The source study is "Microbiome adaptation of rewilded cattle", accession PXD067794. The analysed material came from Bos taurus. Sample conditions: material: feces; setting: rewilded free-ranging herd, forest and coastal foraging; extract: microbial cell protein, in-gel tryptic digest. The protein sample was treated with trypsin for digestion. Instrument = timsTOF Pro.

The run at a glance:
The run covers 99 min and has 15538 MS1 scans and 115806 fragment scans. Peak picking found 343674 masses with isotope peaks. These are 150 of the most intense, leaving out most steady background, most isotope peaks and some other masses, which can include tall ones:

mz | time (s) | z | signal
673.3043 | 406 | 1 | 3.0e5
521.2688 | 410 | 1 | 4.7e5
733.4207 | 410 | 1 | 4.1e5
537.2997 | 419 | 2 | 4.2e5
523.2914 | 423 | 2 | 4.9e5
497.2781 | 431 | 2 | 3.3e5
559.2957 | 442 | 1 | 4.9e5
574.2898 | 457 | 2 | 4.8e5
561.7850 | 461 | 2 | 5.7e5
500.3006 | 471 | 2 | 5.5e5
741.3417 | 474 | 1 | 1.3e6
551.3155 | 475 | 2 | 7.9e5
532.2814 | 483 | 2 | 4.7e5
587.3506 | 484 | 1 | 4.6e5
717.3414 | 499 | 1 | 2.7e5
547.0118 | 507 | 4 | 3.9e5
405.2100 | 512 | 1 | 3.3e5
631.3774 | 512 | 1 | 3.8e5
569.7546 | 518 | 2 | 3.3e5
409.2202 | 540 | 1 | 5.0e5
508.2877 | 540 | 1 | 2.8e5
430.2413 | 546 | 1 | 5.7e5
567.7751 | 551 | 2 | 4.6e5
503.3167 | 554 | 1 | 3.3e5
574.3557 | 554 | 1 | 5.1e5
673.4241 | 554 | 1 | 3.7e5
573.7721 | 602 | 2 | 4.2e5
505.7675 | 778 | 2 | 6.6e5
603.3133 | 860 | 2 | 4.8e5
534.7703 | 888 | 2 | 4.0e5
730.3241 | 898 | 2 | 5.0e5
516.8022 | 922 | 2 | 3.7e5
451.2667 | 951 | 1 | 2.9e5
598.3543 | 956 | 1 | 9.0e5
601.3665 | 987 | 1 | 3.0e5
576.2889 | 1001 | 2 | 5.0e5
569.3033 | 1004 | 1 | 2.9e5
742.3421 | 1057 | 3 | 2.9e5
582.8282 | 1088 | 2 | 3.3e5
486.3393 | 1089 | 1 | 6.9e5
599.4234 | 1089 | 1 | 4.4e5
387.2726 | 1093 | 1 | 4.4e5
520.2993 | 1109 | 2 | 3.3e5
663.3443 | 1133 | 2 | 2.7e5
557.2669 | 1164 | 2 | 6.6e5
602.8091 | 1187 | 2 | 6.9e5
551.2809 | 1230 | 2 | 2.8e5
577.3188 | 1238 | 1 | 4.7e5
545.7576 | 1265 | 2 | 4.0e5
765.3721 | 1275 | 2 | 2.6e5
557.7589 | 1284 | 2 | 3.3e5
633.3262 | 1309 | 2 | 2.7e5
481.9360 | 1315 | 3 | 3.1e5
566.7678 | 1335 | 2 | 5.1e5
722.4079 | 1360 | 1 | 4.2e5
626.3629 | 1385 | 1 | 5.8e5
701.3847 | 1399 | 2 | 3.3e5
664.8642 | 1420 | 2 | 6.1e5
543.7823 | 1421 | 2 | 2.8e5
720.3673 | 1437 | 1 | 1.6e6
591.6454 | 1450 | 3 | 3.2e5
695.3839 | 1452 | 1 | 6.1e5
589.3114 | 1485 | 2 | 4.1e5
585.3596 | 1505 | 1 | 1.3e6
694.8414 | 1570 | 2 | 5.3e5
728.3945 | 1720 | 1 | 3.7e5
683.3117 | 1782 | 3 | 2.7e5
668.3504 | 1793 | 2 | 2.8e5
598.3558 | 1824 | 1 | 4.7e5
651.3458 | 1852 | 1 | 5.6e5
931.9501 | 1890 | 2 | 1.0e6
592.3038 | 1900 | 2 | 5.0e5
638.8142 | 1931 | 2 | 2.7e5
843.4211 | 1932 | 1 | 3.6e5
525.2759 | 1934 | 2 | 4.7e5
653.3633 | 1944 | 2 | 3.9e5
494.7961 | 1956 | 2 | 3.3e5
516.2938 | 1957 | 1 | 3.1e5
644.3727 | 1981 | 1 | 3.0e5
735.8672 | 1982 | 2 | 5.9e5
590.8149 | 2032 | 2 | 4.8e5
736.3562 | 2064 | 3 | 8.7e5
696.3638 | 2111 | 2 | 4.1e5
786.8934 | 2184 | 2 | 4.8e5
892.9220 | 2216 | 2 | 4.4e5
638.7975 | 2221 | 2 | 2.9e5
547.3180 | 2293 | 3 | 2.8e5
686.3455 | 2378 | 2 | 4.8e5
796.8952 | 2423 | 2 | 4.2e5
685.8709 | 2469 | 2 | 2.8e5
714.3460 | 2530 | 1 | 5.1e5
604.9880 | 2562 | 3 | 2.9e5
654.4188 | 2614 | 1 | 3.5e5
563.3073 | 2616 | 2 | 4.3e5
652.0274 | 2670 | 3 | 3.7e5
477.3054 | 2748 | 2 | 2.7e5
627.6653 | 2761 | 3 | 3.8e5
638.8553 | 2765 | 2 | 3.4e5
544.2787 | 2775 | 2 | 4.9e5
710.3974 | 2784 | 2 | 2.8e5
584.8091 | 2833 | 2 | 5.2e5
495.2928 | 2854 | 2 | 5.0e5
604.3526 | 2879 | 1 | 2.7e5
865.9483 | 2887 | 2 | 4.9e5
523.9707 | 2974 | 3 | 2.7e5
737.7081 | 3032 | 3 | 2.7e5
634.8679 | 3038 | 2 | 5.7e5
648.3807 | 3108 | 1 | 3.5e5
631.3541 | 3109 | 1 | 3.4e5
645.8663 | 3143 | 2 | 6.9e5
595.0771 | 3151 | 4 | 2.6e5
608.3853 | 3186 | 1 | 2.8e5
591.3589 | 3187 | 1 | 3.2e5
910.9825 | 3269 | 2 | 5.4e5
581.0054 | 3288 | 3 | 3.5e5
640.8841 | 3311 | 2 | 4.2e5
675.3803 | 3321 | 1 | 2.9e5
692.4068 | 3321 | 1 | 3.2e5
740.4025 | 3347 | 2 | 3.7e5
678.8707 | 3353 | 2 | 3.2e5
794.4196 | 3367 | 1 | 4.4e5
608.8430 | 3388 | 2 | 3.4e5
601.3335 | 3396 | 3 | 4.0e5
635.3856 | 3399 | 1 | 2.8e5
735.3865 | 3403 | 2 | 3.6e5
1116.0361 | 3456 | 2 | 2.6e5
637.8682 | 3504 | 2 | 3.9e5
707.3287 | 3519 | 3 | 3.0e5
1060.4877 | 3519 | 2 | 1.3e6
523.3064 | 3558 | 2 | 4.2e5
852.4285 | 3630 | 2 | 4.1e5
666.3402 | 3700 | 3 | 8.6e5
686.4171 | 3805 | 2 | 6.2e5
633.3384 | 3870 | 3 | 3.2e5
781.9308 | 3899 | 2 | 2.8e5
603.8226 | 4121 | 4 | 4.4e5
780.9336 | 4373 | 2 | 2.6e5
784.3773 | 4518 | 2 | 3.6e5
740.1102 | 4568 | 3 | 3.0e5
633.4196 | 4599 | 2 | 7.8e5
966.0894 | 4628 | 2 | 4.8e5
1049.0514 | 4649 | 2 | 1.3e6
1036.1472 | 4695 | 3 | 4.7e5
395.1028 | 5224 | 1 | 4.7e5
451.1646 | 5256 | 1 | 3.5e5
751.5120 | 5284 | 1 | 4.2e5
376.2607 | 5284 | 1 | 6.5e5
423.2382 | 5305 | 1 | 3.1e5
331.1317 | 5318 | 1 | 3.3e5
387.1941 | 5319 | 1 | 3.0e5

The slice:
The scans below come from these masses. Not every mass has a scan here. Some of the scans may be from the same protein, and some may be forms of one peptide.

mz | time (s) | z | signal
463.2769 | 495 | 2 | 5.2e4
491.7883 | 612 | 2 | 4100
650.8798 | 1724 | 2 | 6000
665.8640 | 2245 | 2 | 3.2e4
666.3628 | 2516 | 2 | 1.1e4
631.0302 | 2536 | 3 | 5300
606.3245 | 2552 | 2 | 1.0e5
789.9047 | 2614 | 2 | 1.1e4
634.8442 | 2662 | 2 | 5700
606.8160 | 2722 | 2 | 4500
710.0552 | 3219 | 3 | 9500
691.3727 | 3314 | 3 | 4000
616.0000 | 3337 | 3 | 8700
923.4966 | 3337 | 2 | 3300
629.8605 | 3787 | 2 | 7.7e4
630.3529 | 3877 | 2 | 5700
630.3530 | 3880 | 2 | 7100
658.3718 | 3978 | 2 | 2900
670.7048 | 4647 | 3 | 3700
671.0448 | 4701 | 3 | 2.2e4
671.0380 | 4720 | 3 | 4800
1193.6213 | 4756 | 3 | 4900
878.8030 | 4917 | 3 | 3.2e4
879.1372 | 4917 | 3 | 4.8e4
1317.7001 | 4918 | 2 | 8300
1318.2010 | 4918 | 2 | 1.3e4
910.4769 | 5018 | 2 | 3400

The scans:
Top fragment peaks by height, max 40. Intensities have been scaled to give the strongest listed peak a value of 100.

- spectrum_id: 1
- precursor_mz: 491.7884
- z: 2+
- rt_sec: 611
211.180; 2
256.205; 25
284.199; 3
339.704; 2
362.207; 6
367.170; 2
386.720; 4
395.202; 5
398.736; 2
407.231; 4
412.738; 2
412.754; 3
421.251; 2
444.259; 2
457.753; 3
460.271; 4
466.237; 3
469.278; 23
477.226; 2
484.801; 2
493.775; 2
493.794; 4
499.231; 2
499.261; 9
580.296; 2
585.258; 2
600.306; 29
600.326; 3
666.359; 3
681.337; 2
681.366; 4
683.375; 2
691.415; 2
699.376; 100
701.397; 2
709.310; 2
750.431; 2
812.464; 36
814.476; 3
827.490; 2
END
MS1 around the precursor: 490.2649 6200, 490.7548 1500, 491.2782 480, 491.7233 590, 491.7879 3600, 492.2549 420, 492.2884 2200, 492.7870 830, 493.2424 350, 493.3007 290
Ion assignments: [(362.207, "y4"), (499.261, "y5"), (600.306, "y6"), (699.376, "y7"), (812.464, "y8"), (284.199, "b2"), (339.704, "b6 2+"), (681.366, "y7-H2O"), (256.205, "a2"), (367.170, "internal-THGA"), (395.202, "internal-VTHG")]
Proposed peptide: (+57.02)-LLVTHGASK
How sure: 0.85
Other possibilities: anything else (0.15)
Source protein: Fc gamma binding protein (FCGBP, A0AAA9SGY6)

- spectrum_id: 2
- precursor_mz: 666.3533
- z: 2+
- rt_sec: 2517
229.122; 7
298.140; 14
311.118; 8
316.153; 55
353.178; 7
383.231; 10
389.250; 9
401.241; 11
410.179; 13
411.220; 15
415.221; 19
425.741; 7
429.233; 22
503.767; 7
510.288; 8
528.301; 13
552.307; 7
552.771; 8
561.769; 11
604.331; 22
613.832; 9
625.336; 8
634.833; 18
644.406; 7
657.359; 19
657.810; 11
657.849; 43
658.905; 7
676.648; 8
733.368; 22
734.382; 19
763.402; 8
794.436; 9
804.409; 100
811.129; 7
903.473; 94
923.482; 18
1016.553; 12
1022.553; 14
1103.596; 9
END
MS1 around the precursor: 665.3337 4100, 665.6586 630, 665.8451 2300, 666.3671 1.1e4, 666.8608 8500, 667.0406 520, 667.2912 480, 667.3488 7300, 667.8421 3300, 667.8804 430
Ion assignments: [(604.331, "y5"), (733.368, "y6"), (804.409, "y7"), (903.473, "y8"), (1016.553, "y9"), (1103.596, "y10"), (552.307, "y10 2+"), (229.122, "b2"), (316.153, "b3"), (429.233, "b4"), (528.301, "b5"), (298.140, "b3-H2O"), (411.220, "b4-H2O"), (510.288, "b5-H2O"), (401.241, "a4"), (657.359, "precursor-H2O 2+"), (657.849, "precursor-NH3 2+"), (415.221, "internal-DSLV")]
Proposed peptide: LDSLVAEQ(+0.98)LQSK
How sure: 0.50
Other possibilities: LDSLVAEQLQ(+0.98)SK (0.45)
Source protein: Fc gamma binding protein (FCGBP, A0AAA9SGY6)

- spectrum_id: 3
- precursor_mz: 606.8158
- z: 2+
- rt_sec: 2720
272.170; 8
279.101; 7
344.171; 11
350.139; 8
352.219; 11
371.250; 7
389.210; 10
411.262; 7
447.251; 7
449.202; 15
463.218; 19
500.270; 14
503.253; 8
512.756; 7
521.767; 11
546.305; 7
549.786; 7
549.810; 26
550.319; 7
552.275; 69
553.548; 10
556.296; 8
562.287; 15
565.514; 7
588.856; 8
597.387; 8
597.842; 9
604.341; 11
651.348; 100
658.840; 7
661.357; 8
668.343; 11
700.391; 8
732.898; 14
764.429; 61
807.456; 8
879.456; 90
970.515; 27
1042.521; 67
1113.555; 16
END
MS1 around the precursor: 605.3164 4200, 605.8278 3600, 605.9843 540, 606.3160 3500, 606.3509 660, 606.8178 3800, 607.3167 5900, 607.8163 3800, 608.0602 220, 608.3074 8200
Ion assignments: [(389.210, "y3"), (552.275, "y4"), (651.348, "y5"), (764.429, "y6"), (879.456, "y7"), (1042.521, "y8"), (521.767, "y8 2+"), (1113.555, "y9"), (449.202, "b4"), (562.287, "b5"), (661.357, "b6"), (512.756, "y8-H2O 2+"), (463.218, "internal-AYDL")]
Proposed peptide: VAYDLVYN(+0.98)VR
How sure: 0.90
Source protein: Fc gamma binding protein (FCGBP, A0AAA9SGY6)

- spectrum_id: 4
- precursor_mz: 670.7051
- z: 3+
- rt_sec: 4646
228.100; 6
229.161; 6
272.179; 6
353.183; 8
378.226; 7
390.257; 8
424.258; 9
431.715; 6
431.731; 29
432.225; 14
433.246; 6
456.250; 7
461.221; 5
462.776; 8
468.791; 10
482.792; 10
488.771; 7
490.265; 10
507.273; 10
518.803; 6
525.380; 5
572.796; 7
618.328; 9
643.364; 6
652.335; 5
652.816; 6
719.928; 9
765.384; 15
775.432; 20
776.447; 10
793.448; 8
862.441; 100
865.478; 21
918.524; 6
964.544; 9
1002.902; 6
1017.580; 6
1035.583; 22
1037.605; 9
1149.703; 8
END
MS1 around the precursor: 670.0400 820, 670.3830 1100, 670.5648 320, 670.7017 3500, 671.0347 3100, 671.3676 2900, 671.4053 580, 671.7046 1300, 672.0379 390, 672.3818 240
Ion assignments: [(490.265, "y4"), (618.328, "y5"), (765.384, "y6"), (862.441, "y7"), (431.731, "y7 2+"), (353.183, "b3"), (865.478, "b8"), (433.246, "b8 2+"), (964.544, "b9"), (1035.583, "b10"), (1017.580, "b10-H2O")]
Proposed peptide: (-17.03)-QLQVDGKLVALPFQLDSR
How sure: 0.90
Source protein: Fc gamma binding protein (FCGBP, A0AAA9SGY6)

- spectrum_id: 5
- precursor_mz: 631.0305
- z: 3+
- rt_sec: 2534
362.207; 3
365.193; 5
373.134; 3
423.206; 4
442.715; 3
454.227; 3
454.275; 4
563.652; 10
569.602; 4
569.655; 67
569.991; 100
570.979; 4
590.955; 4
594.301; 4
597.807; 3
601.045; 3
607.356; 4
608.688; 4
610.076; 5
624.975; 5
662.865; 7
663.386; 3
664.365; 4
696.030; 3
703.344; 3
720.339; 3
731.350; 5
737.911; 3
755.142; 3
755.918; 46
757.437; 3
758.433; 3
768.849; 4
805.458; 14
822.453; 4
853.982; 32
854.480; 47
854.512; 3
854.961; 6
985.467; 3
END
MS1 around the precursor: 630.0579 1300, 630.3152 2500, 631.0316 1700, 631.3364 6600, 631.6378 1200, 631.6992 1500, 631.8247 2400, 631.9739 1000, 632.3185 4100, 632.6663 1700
Ion assignments: [(362.207, "y4"), (662.865, "y13 2+"), (755.918, "y15 2+"), (805.458, "y16 2+"), (853.982, "y17 2+"), (569.655, "y17 3+"), (607.356, "y18 3+"), (454.275, "y9-H2O 2+"), (569.991, "y17 3+ isotope"), (854.480, "y17 2+ isotope")]
Proposed peptide: ALPVSVADGRLLVTHGASK
How sure: 0.90
Source protein: Fc gamma binding protein (FCGBP, A0AAA9SGY6)

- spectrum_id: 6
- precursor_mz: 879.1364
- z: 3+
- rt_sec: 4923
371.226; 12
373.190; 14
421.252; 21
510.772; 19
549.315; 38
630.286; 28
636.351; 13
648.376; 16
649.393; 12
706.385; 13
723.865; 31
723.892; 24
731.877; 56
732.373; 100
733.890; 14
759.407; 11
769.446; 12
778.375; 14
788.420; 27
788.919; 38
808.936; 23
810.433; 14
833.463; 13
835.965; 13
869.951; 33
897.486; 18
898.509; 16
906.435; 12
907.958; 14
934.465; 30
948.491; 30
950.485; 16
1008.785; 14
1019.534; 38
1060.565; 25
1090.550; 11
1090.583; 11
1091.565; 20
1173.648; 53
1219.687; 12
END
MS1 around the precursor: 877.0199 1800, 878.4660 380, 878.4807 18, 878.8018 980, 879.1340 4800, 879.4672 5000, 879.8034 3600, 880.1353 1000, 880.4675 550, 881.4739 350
Ion assignments: [(421.252, "y3"), (549.315, "y4"), (648.376, "y5"), (833.463, "y7"), (948.491, "y8"), (1019.534, "y9"), (1090.550, "y10"), (731.877, "y13 2+"), (788.420, "y14 2+"), (869.951, "y15 2+"), (934.465, "y16 2+"), (897.486, "b8"), (1060.565, "b9"), (1173.648, "b10"), (759.407, "y6-NH3"), (373.190, "internal-PFQ"), (630.286, "internal-PFQAAD"), (788.919, "y14 2+ isotope")]
Proposed peptide: VLVDDILQ(+0.98)YLPFQAADGQVQVFR
How sure: 0.70
Other possibilities: anything else (0.30)
Source protein: Fc gamma binding protein (FCGBP, A0AAA9SGY6), if the peptide is right

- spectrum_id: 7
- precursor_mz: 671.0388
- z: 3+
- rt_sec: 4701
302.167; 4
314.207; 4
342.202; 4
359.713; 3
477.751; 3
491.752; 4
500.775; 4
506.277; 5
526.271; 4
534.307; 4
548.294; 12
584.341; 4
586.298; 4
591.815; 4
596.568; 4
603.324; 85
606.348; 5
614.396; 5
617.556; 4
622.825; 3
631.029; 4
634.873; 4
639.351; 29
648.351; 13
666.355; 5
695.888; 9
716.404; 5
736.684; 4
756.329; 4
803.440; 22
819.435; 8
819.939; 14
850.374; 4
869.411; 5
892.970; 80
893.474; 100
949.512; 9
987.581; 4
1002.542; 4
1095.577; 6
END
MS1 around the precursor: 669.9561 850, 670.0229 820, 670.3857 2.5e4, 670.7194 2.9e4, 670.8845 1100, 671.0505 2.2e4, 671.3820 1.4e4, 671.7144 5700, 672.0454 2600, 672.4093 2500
Ion assignments: [(506.277, "y4"), (603.324, "y5"), (302.167, "y5 2+"), (716.404, "y6"), (803.440, "y7"), (819.435, "y15 2+"), (892.970, "y16 2+"), (949.512, "y17 2+"), (869.411, "b8"), (491.752, "b9 2+"), (1095.577, "b10"), (548.294, "b10 2+"), (648.351, "b12 2+"), (586.298, "y5-NH3"), (639.351, "b12-H2O 2+"), (695.888, "b13-H2O 2+"), (314.207, "internal-LIS"), (819.939, "y15 2+ isotope"), (893.474, "y16 2+ isotope")]
Proposed peptide: LLFDGDAHILISIPSPFR
How sure: 0.99
Source protein: Fc gamma binding protein (FCGBP, A0AAA9SGY6)

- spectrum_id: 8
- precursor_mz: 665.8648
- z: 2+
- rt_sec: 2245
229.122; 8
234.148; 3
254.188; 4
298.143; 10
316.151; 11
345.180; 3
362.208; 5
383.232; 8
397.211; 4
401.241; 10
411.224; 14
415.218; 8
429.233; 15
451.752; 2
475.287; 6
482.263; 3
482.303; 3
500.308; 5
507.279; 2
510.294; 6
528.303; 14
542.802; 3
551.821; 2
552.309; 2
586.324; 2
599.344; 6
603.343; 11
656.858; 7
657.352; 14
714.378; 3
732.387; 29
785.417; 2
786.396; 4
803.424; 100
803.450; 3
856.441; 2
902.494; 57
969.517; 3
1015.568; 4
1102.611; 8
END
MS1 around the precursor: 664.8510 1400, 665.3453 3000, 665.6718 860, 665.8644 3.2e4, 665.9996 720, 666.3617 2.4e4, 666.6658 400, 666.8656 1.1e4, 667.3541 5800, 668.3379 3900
Ion assignments: [(234.148, "y2"), (362.208, "y3"), (475.287, "y4"), (603.343, "y5"), (732.387, "y6"), (803.424, "y7"), (902.494, "y8"), (451.752, "y8 2+"), (1015.568, "y9"), (1102.611, "y10"), (229.122, "b2"), (316.151, "b3"), (429.233, "b4"), (528.303, "b5"), (599.344, "b6"), (856.441, "b8"), (969.517, "b9"), (345.180, "y3-NH3"), (586.324, "y5-NH3"), (714.378, "y6-H2O"), (785.417, "y7-H2O"), (786.396, "y7-NH3"), (542.802, "y10-H2O 2+"), (298.143, "b3-H2O"), (411.224, "b4-H2O"), (510.294, "b5-H2O"), (401.241, "a4"), (500.308, "a5"), (656.858, "precursor-H2O 2+"), (657.352, "precursor-NH3 2+"), (415.218, "internal-DSLV")]
Proposed peptide: LDSLVAEQLQSK
How sure: 0.99
Source protein: Fc gamma binding protein (FCGBP, A0AAA9SGY6)

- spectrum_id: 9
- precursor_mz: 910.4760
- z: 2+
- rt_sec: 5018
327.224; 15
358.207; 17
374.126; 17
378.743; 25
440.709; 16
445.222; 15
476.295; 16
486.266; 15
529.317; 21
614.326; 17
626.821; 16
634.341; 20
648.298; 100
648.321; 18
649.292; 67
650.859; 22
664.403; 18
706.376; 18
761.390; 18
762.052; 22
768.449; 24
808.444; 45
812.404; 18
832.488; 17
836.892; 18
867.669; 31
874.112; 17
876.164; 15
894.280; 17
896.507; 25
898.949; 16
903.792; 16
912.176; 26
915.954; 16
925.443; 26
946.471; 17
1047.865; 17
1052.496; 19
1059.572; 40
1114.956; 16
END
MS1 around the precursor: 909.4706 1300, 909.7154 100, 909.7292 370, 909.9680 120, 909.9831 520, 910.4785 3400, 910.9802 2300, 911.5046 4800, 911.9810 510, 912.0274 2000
Ion assignments: [(648.298, "y6"), (1052.496, "y9"), (768.449, "b7"), (896.507, "b8"), (1059.572, "b9")]
Proposed peptide: VLVDDILQYLPFQAAD
How sure: 0.85
Other possibilities: anything else (0.15)
Source protein: Fc gamma binding protein (FCGBP, A0AAA9SGY6)

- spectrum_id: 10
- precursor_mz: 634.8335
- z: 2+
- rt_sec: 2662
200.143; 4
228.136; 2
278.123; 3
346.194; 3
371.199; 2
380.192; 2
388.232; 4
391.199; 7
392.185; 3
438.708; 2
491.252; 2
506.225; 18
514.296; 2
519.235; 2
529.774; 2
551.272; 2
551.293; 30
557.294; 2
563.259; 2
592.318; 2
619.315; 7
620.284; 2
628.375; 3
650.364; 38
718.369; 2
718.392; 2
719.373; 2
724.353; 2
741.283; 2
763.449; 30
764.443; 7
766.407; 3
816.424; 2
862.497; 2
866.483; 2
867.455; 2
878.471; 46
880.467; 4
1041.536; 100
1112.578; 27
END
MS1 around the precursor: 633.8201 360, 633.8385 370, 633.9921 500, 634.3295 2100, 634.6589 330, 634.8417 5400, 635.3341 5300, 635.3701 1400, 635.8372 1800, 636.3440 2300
Ion assignments: [(388.232, "y3"), (551.293, "y4"), (650.364, "y5"), (763.449, "y6"), (878.471, "y7"), (1041.536, "y8"), (1112.578, "y9"), (228.136, "b2"), (391.199, "b3"), (506.225, "b4"), (619.315, "b5"), (718.369, "b6"), (371.199, "y3-NH3"), (392.185, "internal-YDL"), (491.252, "internal-YDLV")]
Proposed peptide: (+57.02)-VAYDLVYNVR
How sure: 0.90
Source protein: Fc gamma binding protein (FCGBP, A0AAA9SGY6)

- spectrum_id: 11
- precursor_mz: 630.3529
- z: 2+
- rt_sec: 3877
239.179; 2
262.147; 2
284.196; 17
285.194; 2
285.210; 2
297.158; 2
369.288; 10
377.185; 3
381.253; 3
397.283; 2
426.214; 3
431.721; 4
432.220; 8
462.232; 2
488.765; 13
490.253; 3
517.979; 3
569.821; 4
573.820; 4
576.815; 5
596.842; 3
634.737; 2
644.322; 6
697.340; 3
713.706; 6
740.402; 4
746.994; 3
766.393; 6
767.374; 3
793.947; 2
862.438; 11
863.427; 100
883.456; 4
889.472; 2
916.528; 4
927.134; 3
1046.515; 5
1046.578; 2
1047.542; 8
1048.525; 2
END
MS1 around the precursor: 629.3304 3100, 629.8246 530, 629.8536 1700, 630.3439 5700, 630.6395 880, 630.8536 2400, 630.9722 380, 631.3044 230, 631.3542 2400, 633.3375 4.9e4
Ion assignments: [(262.147, "y2"), (377.185, "y3"), (490.253, "y4"), (863.427, "y7"), (432.220, "y7 2+"), (488.765, "y8 2+"), (1047.542, "y9"), (573.820, "y10 2+"), (284.196, "b3"), (397.283, "b4"), (369.288, "a4"), (381.253, "internal-VALP")]
Proposed peptide: LVALPFQ(+0.98)LDSR
How sure: 0.95
Source protein: Fc gamma binding protein (FCGBP, A0AAA9SGY6)

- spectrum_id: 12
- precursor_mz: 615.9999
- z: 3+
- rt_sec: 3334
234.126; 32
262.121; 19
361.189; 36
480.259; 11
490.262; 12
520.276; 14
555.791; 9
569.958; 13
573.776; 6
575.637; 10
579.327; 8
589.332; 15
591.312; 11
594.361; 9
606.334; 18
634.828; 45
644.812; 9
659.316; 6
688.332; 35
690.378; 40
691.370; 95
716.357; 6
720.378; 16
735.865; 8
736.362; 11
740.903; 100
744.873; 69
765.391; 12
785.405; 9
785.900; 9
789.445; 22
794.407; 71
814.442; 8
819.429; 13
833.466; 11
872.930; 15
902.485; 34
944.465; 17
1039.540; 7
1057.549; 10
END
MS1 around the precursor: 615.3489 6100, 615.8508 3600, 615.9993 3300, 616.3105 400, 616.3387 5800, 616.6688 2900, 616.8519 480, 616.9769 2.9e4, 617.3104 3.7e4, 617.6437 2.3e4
Ion assignments: [(490.262, "y4"), (589.332, "y5"), (690.378, "y6"), (789.445, "y7"), (944.465, "b8"), (1057.549, "b9"), (1039.540, "b9-H2O"), (520.276, "b9-H2O 2+")]
Proposed peptide: VHIFFQDGLVTVTQNK
How sure: 0.90
Source protein: Fc gamma binding protein (FCGBP, A0AAA9SGY6)

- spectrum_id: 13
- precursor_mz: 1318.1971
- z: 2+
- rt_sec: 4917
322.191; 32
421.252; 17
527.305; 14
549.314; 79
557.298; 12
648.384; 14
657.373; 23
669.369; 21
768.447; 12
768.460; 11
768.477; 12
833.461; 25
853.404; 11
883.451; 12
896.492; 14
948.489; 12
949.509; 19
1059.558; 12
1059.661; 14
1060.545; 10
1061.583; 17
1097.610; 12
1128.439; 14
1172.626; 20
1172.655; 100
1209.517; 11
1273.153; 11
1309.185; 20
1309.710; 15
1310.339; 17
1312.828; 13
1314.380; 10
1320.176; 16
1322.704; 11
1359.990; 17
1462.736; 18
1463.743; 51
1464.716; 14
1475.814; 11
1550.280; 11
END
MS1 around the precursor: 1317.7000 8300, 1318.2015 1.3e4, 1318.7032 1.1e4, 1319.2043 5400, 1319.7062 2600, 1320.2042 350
Ion assignments: [(322.191, "y2"), (421.252, "y3"), (549.314, "y4"), (648.384, "y5"), (833.461, "y7"), (948.489, "y8"), (1462.736, "y13"), (768.447, "b7"), (896.492, "b8"), (1059.558, "b9"), (1172.655, "b10"), (1309.185, "precursor-NH3 2+"), (1463.743, "y13 isotope")]
Proposed peptide: VLVDDILQYLPFQAADGQVQVFR with an M+1 precursor
How sure: 0.55
Other possibilities: VLVDDILQYLPFQ(+0.98)AADGQVQVFR (0.30); anything else (0.15)
Source protein: Fc gamma binding protein (FCGBP, A0AAA9SGY6)

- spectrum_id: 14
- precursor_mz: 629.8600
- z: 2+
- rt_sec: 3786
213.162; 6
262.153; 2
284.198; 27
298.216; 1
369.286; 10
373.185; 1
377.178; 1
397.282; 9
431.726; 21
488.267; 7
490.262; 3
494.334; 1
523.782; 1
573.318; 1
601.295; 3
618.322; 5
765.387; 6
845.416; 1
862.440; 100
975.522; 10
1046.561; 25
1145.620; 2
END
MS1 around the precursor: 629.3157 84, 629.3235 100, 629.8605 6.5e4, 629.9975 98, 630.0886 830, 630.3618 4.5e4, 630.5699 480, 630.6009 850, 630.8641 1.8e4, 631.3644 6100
Relative to scan 11, this peptide measures about 0.99 Da lighter. Shared peaks include that scan's b3, b4, y2, y3 and y4. Shifted by that mass, divided by the ion's charge: scan 11's y7 to 862.440, y7 2+ to 431.726, y8 2+ to 488.267, y9 to 1046.561, y10 2+ to 573.318.
Ion assignments: [(262.153, "y2"), (377.178, "y3"), (490.262, "y4"), (618.322, "y5"), (765.387, "y6"), (862.440, "y7"), (431.726, "y7 2+"), (975.522, "y8"), (488.267, "y8 2+"), (1046.561, "y9"), (523.782, "y9 2+"), (1145.620, "y10"), (573.318, "y10 2+"), (213.162, "b2"), (284.198, "b3"), (397.282, "b4"), (494.334, "b5"), (601.295, "y5-NH3"), (845.416, "y7-NH3"), (369.286, "a4"), (373.185, "internal-PFQ")]
Proposed peptide: LVALPFQLDSR
How sure: 0.99
Source protein: Fc gamma binding protein (FCGBP, A0AAA9SGY6)

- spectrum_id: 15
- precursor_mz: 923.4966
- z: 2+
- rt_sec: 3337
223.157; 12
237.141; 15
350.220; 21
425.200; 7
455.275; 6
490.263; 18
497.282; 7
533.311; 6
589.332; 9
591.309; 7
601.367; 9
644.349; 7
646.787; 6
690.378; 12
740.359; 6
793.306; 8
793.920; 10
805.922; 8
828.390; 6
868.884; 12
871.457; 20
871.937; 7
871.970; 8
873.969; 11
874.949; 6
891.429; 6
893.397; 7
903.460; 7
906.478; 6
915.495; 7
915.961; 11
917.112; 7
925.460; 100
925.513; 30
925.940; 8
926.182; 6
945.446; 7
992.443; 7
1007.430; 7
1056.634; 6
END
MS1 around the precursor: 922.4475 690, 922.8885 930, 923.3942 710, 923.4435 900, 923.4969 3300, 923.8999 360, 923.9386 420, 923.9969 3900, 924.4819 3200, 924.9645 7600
Same neutral mass as scan 12, in a different charge state and at about the same time. Shared peaks include that scan's y4, y5 and y6.
Ion assignments: [(490.263, "y4"), (589.332, "y5"), (690.378, "y6"), (873.969, "y15 2+"), (350.220, "b3"), (497.282, "b4"), (644.349, "b5")]
Proposed peptide: VHIFFQDGLVTVTQNK
How sure: 0.90
Source protein: Fc gamma binding protein (FCGBP, A0AAA9SGY6)

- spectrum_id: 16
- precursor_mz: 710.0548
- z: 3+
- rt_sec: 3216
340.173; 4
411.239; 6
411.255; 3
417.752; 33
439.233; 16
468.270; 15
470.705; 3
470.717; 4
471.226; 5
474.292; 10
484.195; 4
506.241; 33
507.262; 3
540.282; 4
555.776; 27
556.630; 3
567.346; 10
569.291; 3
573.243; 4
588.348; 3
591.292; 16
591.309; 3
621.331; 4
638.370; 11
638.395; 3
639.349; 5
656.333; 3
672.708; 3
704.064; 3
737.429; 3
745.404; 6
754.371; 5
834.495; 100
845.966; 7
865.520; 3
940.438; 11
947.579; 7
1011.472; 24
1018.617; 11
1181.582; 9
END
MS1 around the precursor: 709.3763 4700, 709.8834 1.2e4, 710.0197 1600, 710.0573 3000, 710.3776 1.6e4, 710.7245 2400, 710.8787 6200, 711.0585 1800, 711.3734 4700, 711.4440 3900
Ion assignments: [(411.239, "y3"), (468.270, "y4"), (567.346, "y5"), (638.370, "y6"), (737.429, "y7"), (834.495, "y8"), (417.752, "y8 2+"), (947.579, "y9"), (474.292, "y9 2+"), (1018.617, "y10"), (745.404, "y15 2+"), (439.233, "b4"), (540.282, "b5"), (639.349, "b6"), (754.371, "b7"), (940.438, "b9"), (1011.472, "b10"), (1181.582, "b12"), (621.331, "b6-H2O"), (704.064, "precursor-H2O 3+")]
Proposed peptide: (+57.02)-GPQVTVDGEAVALPVAVGHVR
How sure: 0.65
Other possibilities: anything else (0.35)
Source protein: Fc gamma binding protein (FCGBP, A0AAA9SGY6), if the peptide is right

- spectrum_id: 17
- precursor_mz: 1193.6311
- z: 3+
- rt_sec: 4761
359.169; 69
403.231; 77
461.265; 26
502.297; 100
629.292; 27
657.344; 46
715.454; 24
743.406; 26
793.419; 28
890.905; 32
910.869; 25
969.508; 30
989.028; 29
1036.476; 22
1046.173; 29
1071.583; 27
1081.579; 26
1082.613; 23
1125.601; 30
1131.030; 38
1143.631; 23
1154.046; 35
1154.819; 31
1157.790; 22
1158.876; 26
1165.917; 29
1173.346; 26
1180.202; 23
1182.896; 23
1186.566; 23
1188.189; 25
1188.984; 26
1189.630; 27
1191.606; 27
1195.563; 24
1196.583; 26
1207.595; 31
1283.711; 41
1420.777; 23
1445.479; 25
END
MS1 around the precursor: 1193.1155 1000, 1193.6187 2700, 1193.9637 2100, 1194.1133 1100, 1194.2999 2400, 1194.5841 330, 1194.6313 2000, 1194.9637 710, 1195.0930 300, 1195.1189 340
Ion assignments: [(403.231, "y3"), (502.297, "y4"), (793.419, "y15 2+"), (1191.606, "y23 2+"), (359.169, "b3"), (629.292, "b6"), (969.508, "b9")]
Proposed peptide: GVW(+15.99)VNGLQVDLPAEVLTSVSVSQNPDGSVLVQQK
How sure: 0.25
Other possibilities: anything else (0.75)
Source protein: Fc gamma binding protein (FCGBP, A0AAA9SGY6), if the peptide is right

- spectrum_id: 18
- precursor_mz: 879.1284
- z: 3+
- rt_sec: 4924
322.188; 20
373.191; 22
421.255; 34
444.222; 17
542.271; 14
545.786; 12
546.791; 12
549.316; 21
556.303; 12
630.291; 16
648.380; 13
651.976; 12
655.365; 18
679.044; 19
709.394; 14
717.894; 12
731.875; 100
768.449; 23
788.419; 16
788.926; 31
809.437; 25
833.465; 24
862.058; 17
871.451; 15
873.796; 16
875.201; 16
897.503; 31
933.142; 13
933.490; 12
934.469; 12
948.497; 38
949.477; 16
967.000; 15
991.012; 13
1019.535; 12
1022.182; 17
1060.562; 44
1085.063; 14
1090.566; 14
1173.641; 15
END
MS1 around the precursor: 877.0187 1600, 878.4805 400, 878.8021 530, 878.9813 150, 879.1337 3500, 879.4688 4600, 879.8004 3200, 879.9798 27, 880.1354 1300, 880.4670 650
Ion assignments: [(322.188, "y2"), (421.255, "y3"), (549.316, "y4"), (648.380, "y5"), (833.465, "y7"), (948.497, "y8"), (1019.535, "y9"), (1090.566, "y10"), (545.786, "y10 2+"), (731.875, "y13 2+"), (788.419, "y14 2+"), (934.469, "y16 2+"), (991.012, "y17 2+"), (655.365, "b6"), (768.449, "b7"), (897.503, "b8"), (1060.562, "b9"), (1173.641, "b10"), (444.222, "internal-PFQA"), (630.291, "internal-PFQAAD")]
Proposed peptide: VLVDDILQ(+0.98)YLPFQAADGQVQVFR
How sure: 0.98
Source protein: Fc gamma binding protein (FCGBP, A0AAA9SGY6)

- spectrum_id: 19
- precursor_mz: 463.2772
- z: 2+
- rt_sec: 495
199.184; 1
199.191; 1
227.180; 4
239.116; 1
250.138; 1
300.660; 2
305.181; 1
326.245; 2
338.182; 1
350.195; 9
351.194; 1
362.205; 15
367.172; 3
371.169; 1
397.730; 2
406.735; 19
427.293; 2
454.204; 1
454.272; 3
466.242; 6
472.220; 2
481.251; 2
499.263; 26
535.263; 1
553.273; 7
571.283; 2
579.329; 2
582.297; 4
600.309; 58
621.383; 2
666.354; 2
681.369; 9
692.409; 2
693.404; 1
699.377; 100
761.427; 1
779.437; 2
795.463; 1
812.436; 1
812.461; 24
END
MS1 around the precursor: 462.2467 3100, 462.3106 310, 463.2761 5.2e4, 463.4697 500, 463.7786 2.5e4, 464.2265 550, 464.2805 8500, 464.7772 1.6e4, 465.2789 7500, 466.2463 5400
Relative to scan 1, the neutral mass is about 57.02 Da lighter. Shared peaks include that scan's y4, y5, y6, y7 and y8. Shifted by that mass: scan 1's b2 to 227.180.
Ion assignments: [(305.181, "y3"), (362.205, "y4"), (499.263, "y5"), (250.138, "y5 2+"), (600.309, "y6"), (300.660, "y6 2+"), (699.377, "y7"), (350.195, "y7 2+"), (812.461, "y8"), (406.735, "y8 2+"), (227.180, "b2"), (326.245, "b3"), (427.293, "b4"), (621.383, "b6"), (692.409, "b7"), (779.437, "b8"), (481.251, "y5-H2O"), (582.297, "y6-H2O"), (681.369, "y7-H2O"), (397.730, "y8-H2O 2+"), (761.427, "b8-H2O"), (199.184, "a2"), (454.272, "precursor-H2O 2+"), (239.116, "internal-TH"), (338.182, "internal-VTH"), (367.172, "internal-THGA")]
Proposed peptide: LLVTHGASK
How sure: 0.99
Source protein: Fc gamma binding protein (FCGBP, A0AAA9SGY6)

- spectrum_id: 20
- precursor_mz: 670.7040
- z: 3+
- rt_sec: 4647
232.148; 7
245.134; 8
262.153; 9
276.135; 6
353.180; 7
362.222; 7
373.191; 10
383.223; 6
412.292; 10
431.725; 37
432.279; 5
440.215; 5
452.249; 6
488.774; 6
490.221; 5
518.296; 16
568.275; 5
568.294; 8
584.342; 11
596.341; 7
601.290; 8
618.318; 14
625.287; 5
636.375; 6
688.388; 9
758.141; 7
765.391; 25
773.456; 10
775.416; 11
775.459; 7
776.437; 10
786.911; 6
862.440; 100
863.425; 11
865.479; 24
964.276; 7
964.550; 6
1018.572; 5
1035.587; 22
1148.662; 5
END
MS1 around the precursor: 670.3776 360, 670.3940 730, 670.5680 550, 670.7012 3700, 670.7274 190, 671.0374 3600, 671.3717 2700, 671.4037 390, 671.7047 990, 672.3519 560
Same precursor as scan 4 and at about the same time. The peaks in common include scan 4's b3, b8, b9, b10, y5, y6, y7 and y7 2+.
Ion assignments: [(262.153, "y2"), (618.318, "y5"), (765.391, "y6"), (862.440, "y7"), (431.725, "y7 2+"), (353.180, "b3"), (452.249, "b4"), (865.479, "b8"), (964.550, "b9"), (1035.587, "b10"), (518.296, "b10 2+"), (1148.662, "b11"), (601.290, "y5-NH3"), (1018.572, "b10-NH3"), (688.388, "b13-NH3 2+"), (276.135, "internal-FQ"), (373.191, "internal-PFQ"), (412.292, "internal-KLVA")]
Proposed peptide: (-17.03)-QLQVDGKLVALPFQLDSR
How sure: 0.99
Source protein: Fc gamma binding protein (FCGBP, A0AAA9SGY6)

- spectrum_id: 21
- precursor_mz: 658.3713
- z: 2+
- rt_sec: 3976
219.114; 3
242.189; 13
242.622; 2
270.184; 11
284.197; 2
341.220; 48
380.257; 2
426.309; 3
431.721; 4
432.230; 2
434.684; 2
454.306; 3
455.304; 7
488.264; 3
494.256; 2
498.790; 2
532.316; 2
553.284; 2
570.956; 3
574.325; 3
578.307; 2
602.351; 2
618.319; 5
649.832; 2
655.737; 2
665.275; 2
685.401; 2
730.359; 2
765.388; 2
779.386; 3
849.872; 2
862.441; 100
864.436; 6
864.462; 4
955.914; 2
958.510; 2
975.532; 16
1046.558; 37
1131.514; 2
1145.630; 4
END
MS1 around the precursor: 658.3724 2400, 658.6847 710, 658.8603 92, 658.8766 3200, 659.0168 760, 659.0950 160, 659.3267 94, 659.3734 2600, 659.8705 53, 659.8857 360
Relative to scan 14, the neutral mass is about 57.02 Da heavier. Recurring here: that scan's y5, y6, y7, y7 2+, y8, y8 2+, y9 and y10. Moved by the same mass: that scan's b2 to 270.184, b3 to 341.220, b4 to 454.306.
Ion assignments: [(618.319, "y5"), (765.388, "y6"), (862.441, "y7"), (431.721, "y7 2+"), (975.532, "y8"), (488.264, "y8 2+"), (1046.558, "y9"), (1145.630, "y10"), (270.184, "b2"), (341.220, "b3"), (454.306, "b4"), (958.510, "y8-NH3"), (242.189, "a2"), (426.309, "a4"), (284.197, "internal-VAL")]
Proposed peptide: (+57.02)-LVALPFQLDSR
How sure: 0.85
Other possibilities: anything else (0.15)
Source protein: Fc gamma binding protein (FCGBP, A0AAA9SGY6)

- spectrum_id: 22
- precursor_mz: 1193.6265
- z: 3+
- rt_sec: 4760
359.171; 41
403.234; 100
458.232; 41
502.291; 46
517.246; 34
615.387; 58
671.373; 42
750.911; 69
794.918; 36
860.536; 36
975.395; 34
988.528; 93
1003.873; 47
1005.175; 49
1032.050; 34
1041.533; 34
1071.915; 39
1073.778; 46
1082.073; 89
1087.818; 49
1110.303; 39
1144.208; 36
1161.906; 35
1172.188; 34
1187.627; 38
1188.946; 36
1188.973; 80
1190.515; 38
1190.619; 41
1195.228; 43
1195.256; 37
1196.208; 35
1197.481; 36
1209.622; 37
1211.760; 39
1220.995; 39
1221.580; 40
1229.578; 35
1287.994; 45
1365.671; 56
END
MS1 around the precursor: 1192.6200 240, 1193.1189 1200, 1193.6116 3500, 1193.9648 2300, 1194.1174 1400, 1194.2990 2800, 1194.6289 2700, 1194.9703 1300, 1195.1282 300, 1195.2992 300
Ion assignments: no assignments
Proposed peptide: unknown

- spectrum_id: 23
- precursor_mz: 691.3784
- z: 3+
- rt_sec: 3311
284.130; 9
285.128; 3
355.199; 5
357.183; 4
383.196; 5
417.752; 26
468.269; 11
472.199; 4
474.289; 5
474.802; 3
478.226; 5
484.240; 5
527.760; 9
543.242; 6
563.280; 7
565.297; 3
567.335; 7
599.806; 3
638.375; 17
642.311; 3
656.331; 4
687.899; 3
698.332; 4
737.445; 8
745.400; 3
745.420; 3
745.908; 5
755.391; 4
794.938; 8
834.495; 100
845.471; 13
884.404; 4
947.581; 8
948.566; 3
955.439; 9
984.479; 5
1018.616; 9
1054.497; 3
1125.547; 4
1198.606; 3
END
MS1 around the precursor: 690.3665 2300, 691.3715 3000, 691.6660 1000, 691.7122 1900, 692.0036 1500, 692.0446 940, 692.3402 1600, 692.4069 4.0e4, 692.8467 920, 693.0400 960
Ion assignments: [(468.269, "y4"), (567.335, "y5"), (638.375, "y6"), (737.445, "y7"), (834.495, "y8"), (417.752, "y8 2+"), (947.581, "y9"), (474.289, "y9 2+"), (1018.616, "y10"), (687.899, "y14 2+"), (745.400, "y15 2+"), (794.938, "y16 2+"), (845.471, "y17 2+"), (383.196, "b4"), (484.240, "b5"), (698.332, "b7"), (884.404, "b9"), (955.439, "b10"), (1054.497, "b11"), (1125.547, "b12"), (565.297, "b6-H2O"), (355.199, "a4"), (745.908, "y15 2+ isotope")]
Proposed peptide: GPQ(+0.98)VTVDGEAVALPVAVGHVR
How sure: 0.95
Source protein: Fc gamma binding protein (FCGBP, A0AAA9SGY6)

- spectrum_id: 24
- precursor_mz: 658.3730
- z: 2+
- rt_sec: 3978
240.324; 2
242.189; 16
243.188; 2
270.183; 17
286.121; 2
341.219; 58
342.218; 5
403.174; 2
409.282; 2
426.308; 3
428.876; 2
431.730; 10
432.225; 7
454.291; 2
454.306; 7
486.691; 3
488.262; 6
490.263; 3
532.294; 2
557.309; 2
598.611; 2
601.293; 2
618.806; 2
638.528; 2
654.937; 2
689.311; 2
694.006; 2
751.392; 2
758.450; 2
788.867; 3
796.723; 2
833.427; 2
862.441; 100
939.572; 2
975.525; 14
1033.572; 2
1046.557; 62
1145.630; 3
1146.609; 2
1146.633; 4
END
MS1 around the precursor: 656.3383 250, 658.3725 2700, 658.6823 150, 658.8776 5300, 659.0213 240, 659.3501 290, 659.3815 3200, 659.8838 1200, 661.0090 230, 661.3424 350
The same precursor as scan 21 and at about the same time. Recurring here: that scan's b3, b4, y7, y7 2+, y8, y8 2+, y9 and y10.
Ion assignments: [(490.263, "y4"), (862.441, "y7"), (431.730, "y7 2+"), (975.525, "y8"), (488.262, "y8 2+"), (1046.557, "y9"), (1145.630, "y10"), (270.183, "b2"), (341.219, "b3"), (454.306, "b4"), (939.572, "b8"), (601.293, "y5-NH3"), (242.189, "a2"), (426.308, "a4"), (1146.633, "y10 isotope")]
Proposed peptide: (+57.02)-LVALPFQLDSR
How sure: 0.85
Other possibilities: anything else (0.15)
Source protein: Fc gamma binding protein (FCGBP, A0AAA9SGY6)

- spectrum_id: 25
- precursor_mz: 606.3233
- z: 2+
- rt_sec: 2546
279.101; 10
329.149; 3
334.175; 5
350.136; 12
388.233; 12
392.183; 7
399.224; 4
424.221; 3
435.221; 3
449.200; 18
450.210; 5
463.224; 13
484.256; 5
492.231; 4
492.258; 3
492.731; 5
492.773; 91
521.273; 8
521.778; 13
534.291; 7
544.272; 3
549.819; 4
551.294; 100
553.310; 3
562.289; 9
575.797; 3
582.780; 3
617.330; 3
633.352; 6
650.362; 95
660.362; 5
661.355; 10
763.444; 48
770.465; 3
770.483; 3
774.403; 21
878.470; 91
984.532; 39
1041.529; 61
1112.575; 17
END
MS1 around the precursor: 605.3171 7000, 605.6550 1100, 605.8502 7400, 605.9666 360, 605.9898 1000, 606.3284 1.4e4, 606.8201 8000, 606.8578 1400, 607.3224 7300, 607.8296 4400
Compared with scan 3, this peptide measures about 0.98 Da lighter. Recurring here: scan 3's b4, b5 and b6. Shifted by that mass: that scan's y3 to 388.233, y4 to 551.294, y5 to 650.362, y6 to 763.444, y7 to 878.470.
Ion assignments: [(388.233, "y3"), (551.294, "y4"), (650.362, "y5"), (763.444, "y6"), (878.470, "y7"), (1041.529, "y8"), (521.273, "y8 2+"), (1112.575, "y9"), (334.175, "b3"), (449.200, "b4"), (562.289, "b5"), (661.355, "b6"), (544.272, "b5-H2O"), (534.291, "a5"), (350.136, "internal-AYD"), (392.183, "internal-YDL")]
Proposed peptide: VAYDLVYNVR
How sure: 0.99
Source protein: Fc gamma binding protein (FCGBP, A0AAA9SGY6)

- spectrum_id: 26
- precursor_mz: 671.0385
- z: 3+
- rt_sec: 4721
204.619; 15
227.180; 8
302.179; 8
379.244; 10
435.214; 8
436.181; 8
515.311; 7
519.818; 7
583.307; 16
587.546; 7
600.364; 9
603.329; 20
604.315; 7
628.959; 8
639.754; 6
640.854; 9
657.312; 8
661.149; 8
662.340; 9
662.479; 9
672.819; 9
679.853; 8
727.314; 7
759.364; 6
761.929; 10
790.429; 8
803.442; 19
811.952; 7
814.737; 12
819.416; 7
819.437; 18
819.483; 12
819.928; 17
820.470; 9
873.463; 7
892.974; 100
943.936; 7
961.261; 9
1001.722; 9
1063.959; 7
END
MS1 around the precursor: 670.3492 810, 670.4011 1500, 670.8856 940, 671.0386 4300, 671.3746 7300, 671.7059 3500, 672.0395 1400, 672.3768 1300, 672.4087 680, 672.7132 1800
The same precursor as scan 7 and at about the same time. Recurring here: that scan's y5, y7, y15 2+ and y16 2+.
Ion assignments: [(603.329, "y5"), (803.442, "y7"), (515.311, "y9 2+"), (761.929, "y14 2+"), (819.437, "y15 2+"), (892.974, "y16 2+"), (227.180, "b2"), (435.214, "b8 2+")]
Proposed peptide: LLFDGDAHILISIPSPFR
How sure: 0.90
Source protein: Fc gamma binding protein (FCGBP, A0AAA9SGY6)

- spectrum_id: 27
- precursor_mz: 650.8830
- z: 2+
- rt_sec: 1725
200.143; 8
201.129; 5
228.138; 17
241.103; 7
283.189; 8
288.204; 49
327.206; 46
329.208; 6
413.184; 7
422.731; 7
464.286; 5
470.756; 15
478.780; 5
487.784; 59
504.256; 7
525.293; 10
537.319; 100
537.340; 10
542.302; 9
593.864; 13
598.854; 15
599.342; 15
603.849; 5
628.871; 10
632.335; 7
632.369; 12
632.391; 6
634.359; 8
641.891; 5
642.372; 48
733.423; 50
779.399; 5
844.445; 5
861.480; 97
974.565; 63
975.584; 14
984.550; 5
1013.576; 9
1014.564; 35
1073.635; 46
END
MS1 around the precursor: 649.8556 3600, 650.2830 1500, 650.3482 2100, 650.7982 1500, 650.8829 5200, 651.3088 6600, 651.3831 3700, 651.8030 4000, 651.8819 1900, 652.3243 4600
Ion assignments: [(288.204, "y2"), (632.369, "y5"), (733.423, "y6"), (861.480, "y7"), (974.565, "y8"), (487.784, "y8 2+"), (1073.635, "y9"), (537.319, "y9 2+"), (593.864, "y10 2+"), (228.138, "b2"), (327.206, "b3"), (1013.576, "b9"), (844.445, "y7-NH3"), (422.731, "y7-NH3 2+"), (478.780, "y8-H2O 2+"), (200.143, "a2"), (642.372, "precursor-NH3 2+")]
Proposed peptide: NIVLQTTKDLR
How sure: 0.99
Source protein: Fc gamma binding protein (FCGBP, A0AAA9SGY6)

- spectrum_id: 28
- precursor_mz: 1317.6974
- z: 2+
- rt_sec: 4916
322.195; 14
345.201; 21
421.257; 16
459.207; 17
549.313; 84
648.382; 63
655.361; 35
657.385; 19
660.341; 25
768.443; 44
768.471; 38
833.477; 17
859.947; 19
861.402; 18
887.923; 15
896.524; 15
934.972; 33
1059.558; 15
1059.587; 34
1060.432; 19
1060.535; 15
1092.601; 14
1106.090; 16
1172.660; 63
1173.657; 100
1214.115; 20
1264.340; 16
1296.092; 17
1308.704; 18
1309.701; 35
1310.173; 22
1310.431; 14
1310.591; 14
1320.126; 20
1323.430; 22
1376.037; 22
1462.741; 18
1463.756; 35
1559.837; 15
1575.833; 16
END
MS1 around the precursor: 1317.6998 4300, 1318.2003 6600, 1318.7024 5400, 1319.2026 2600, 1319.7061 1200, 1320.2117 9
Relative to scan 18, the neutral mass is about 0.98 Da lighter. The peaks in common include that scan's b6, b7, y3, y4, y5 and y7. Shifted by that mass: that scan's b8 to 896.524, b9 to 1059.558, b10 to 1172.660.
Ion assignments: [(421.257, "y3"), (549.313, "y4"), (648.382, "y5"), (833.477, "y7"), (1462.741, "y13"), (1575.833, "y14"), (655.361, "b6"), (768.443, "b7"), (896.524, "b8"), (1059.558, "b9"), (1172.660, "b10"), (1308.704, "precursor-H2O 2+")]
Proposed peptide: VLVDDILQYLPFQAADGQVQVFR
How sure: 0.90
Source protein: Fc gamma binding protein (FCGBP, A0AAA9SGY6)

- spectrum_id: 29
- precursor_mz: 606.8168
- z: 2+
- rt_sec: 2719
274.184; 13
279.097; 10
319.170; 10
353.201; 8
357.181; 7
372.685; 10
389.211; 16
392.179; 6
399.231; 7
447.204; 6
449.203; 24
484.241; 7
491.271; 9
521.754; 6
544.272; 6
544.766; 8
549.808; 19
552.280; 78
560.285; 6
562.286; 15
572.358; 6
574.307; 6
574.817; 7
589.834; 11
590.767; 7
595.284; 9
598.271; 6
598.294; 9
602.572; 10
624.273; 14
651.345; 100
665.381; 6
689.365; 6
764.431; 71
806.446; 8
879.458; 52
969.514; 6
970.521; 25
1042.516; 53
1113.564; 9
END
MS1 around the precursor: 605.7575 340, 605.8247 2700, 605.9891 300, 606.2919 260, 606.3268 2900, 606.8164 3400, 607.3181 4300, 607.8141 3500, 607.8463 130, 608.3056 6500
The same precursor as scan 3 and at about the same time. The peaks in common include scan 3's y3, y4, y5, y6, y7, y8, y8 2+ and y9.
Ion assignments: [(274.184, "y2"), (389.211, "y3"), (552.280, "y4"), (651.345, "y5"), (764.431, "y6"), (879.458, "y7"), (1042.516, "y8"), (521.754, "y8 2+"), (1113.564, "y9"), (449.203, "b4"), (562.286, "b5"), (544.272, "b5-H2O"), (598.294, "precursor-NH3 2+"), (279.097, "internal-YD"), (392.179, "internal-YDL")]
Proposed peptide: VAYDLVYN(+0.98)VR
How sure: 0.99
Source protein: Fc gamma binding protein (FCGBP, A0AAA9SGY6)

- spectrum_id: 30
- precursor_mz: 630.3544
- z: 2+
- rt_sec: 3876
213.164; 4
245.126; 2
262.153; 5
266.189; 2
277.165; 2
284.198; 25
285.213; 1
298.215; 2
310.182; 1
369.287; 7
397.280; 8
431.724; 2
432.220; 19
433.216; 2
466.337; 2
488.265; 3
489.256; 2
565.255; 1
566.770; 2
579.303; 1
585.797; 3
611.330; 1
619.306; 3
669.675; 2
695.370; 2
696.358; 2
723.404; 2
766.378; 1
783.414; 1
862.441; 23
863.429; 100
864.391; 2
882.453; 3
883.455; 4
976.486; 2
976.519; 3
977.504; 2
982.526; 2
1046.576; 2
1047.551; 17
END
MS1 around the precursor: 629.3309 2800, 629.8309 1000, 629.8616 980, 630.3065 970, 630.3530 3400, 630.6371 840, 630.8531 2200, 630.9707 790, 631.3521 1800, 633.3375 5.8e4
Same precursor as scan 11 and at about the same time. Shared peaks include that scan's b3, b4, y2, y7, y7 2+ and y9.
Ion assignments: [(262.153, "y2"), (619.306, "y5"), (766.378, "y6"), (863.429, "y7"), (432.220, "y7 2+"), (976.519, "y8"), (1047.551, "y9"), (284.198, "b3"), (397.280, "b4"), (245.126, "y2-NH3"), (266.189, "b3-H2O"), (369.287, "a4")]
Proposed peptide: LVALPFQ(+0.98)LDSR
How sure: 0.95
Source protein: Fc gamma binding protein (FCGBP, A0AAA9SGY6)

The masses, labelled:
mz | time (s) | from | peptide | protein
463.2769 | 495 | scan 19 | LLVTHGASK | FCGBP
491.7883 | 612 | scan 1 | (+57.02)-LLVTHGASK | FCGBP
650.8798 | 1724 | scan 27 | NIVLQTTKDLR | FCGBP
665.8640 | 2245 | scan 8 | LDSLVAEQLQSK | FCGBP
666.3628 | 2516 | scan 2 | LDSLVAEQ(+0.98)LQSK (site uncertain) | FCGBP
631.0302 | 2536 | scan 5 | ALPVSVADGRLLVTHGASK | FCGBP
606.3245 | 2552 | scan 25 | VAYDLVYNVR | FCGBP
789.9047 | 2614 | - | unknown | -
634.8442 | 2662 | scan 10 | (+57.02)-VAYDLVYNVR | FCGBP
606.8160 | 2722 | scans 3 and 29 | VAYDLVYN(+0.98)VR | FCGBP
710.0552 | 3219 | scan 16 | (+57.02)-GPQVTVDGEAVALPVAVGHVR (uncertain) | FCGBP, if the peptide is right
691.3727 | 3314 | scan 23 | GPQ(+0.98)VTVDGEAVALPVAVGHVR | FCGBP
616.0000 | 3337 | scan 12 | VHIFFQDGLVTVTQNK | FCGBP
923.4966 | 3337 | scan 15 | VHIFFQDGLVTVTQNK | FCGBP
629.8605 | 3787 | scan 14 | LVALPFQLDSR | FCGBP
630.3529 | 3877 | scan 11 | LVALPFQ(+0.98)LDSR | FCGBP
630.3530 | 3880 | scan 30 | LVALPFQ(+0.98)LDSR | FCGBP
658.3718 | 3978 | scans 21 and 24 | (+57.02)-LVALPFQLDSR | FCGBP
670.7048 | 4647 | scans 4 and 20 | (-17.03)-QLQVDGKLVALPFQLDSR | FCGBP
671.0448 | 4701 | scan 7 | LLFDGDAHILISIPSPFR | FCGBP
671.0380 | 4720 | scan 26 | LLFDGDAHILISIPSPFR | FCGBP
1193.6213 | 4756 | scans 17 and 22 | GVW(+15.99)VNGLQVDLPAEVLTSVSVSQNPDGSVLVQQK (only a guess) | FCGBP, if the peptide is right
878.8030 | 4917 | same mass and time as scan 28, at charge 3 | VLVDDILQYLPFQAADGQVQVFR | FCGBP
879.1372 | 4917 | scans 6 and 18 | VLVDDILQ(+0.98)YLPFQAADGQVQVFR | FCGBP
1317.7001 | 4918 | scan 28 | VLVDDILQYLPFQAADGQVQVFR | FCGBP
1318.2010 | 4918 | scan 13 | VLVDDILQYLPFQAADGQVQVFR with an M+1 precursor (uncertain) | FCGBP
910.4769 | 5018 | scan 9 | VLVDDILQYLPFQAAD | FCGBP

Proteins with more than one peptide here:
- Scans 1, 2, 3, 4, 5, 7, 8, 9, 10, 11, 12, 13, 14, 15, 18, 19, 20, 21, 23, 24, 25, 26, 27, 28, 29 and 30: 12 peptides of Fc gamma binding protein (FCGBP, A0AAA9SGY6). These scans cover residues 941-963, 1050-1061, 1365-1374, 1761-1779, 2149-2166, 2521-2541, 2548-2576 and 2891-2906 of its 3001 residues. Scans 6, 16 and 17 may belong here too.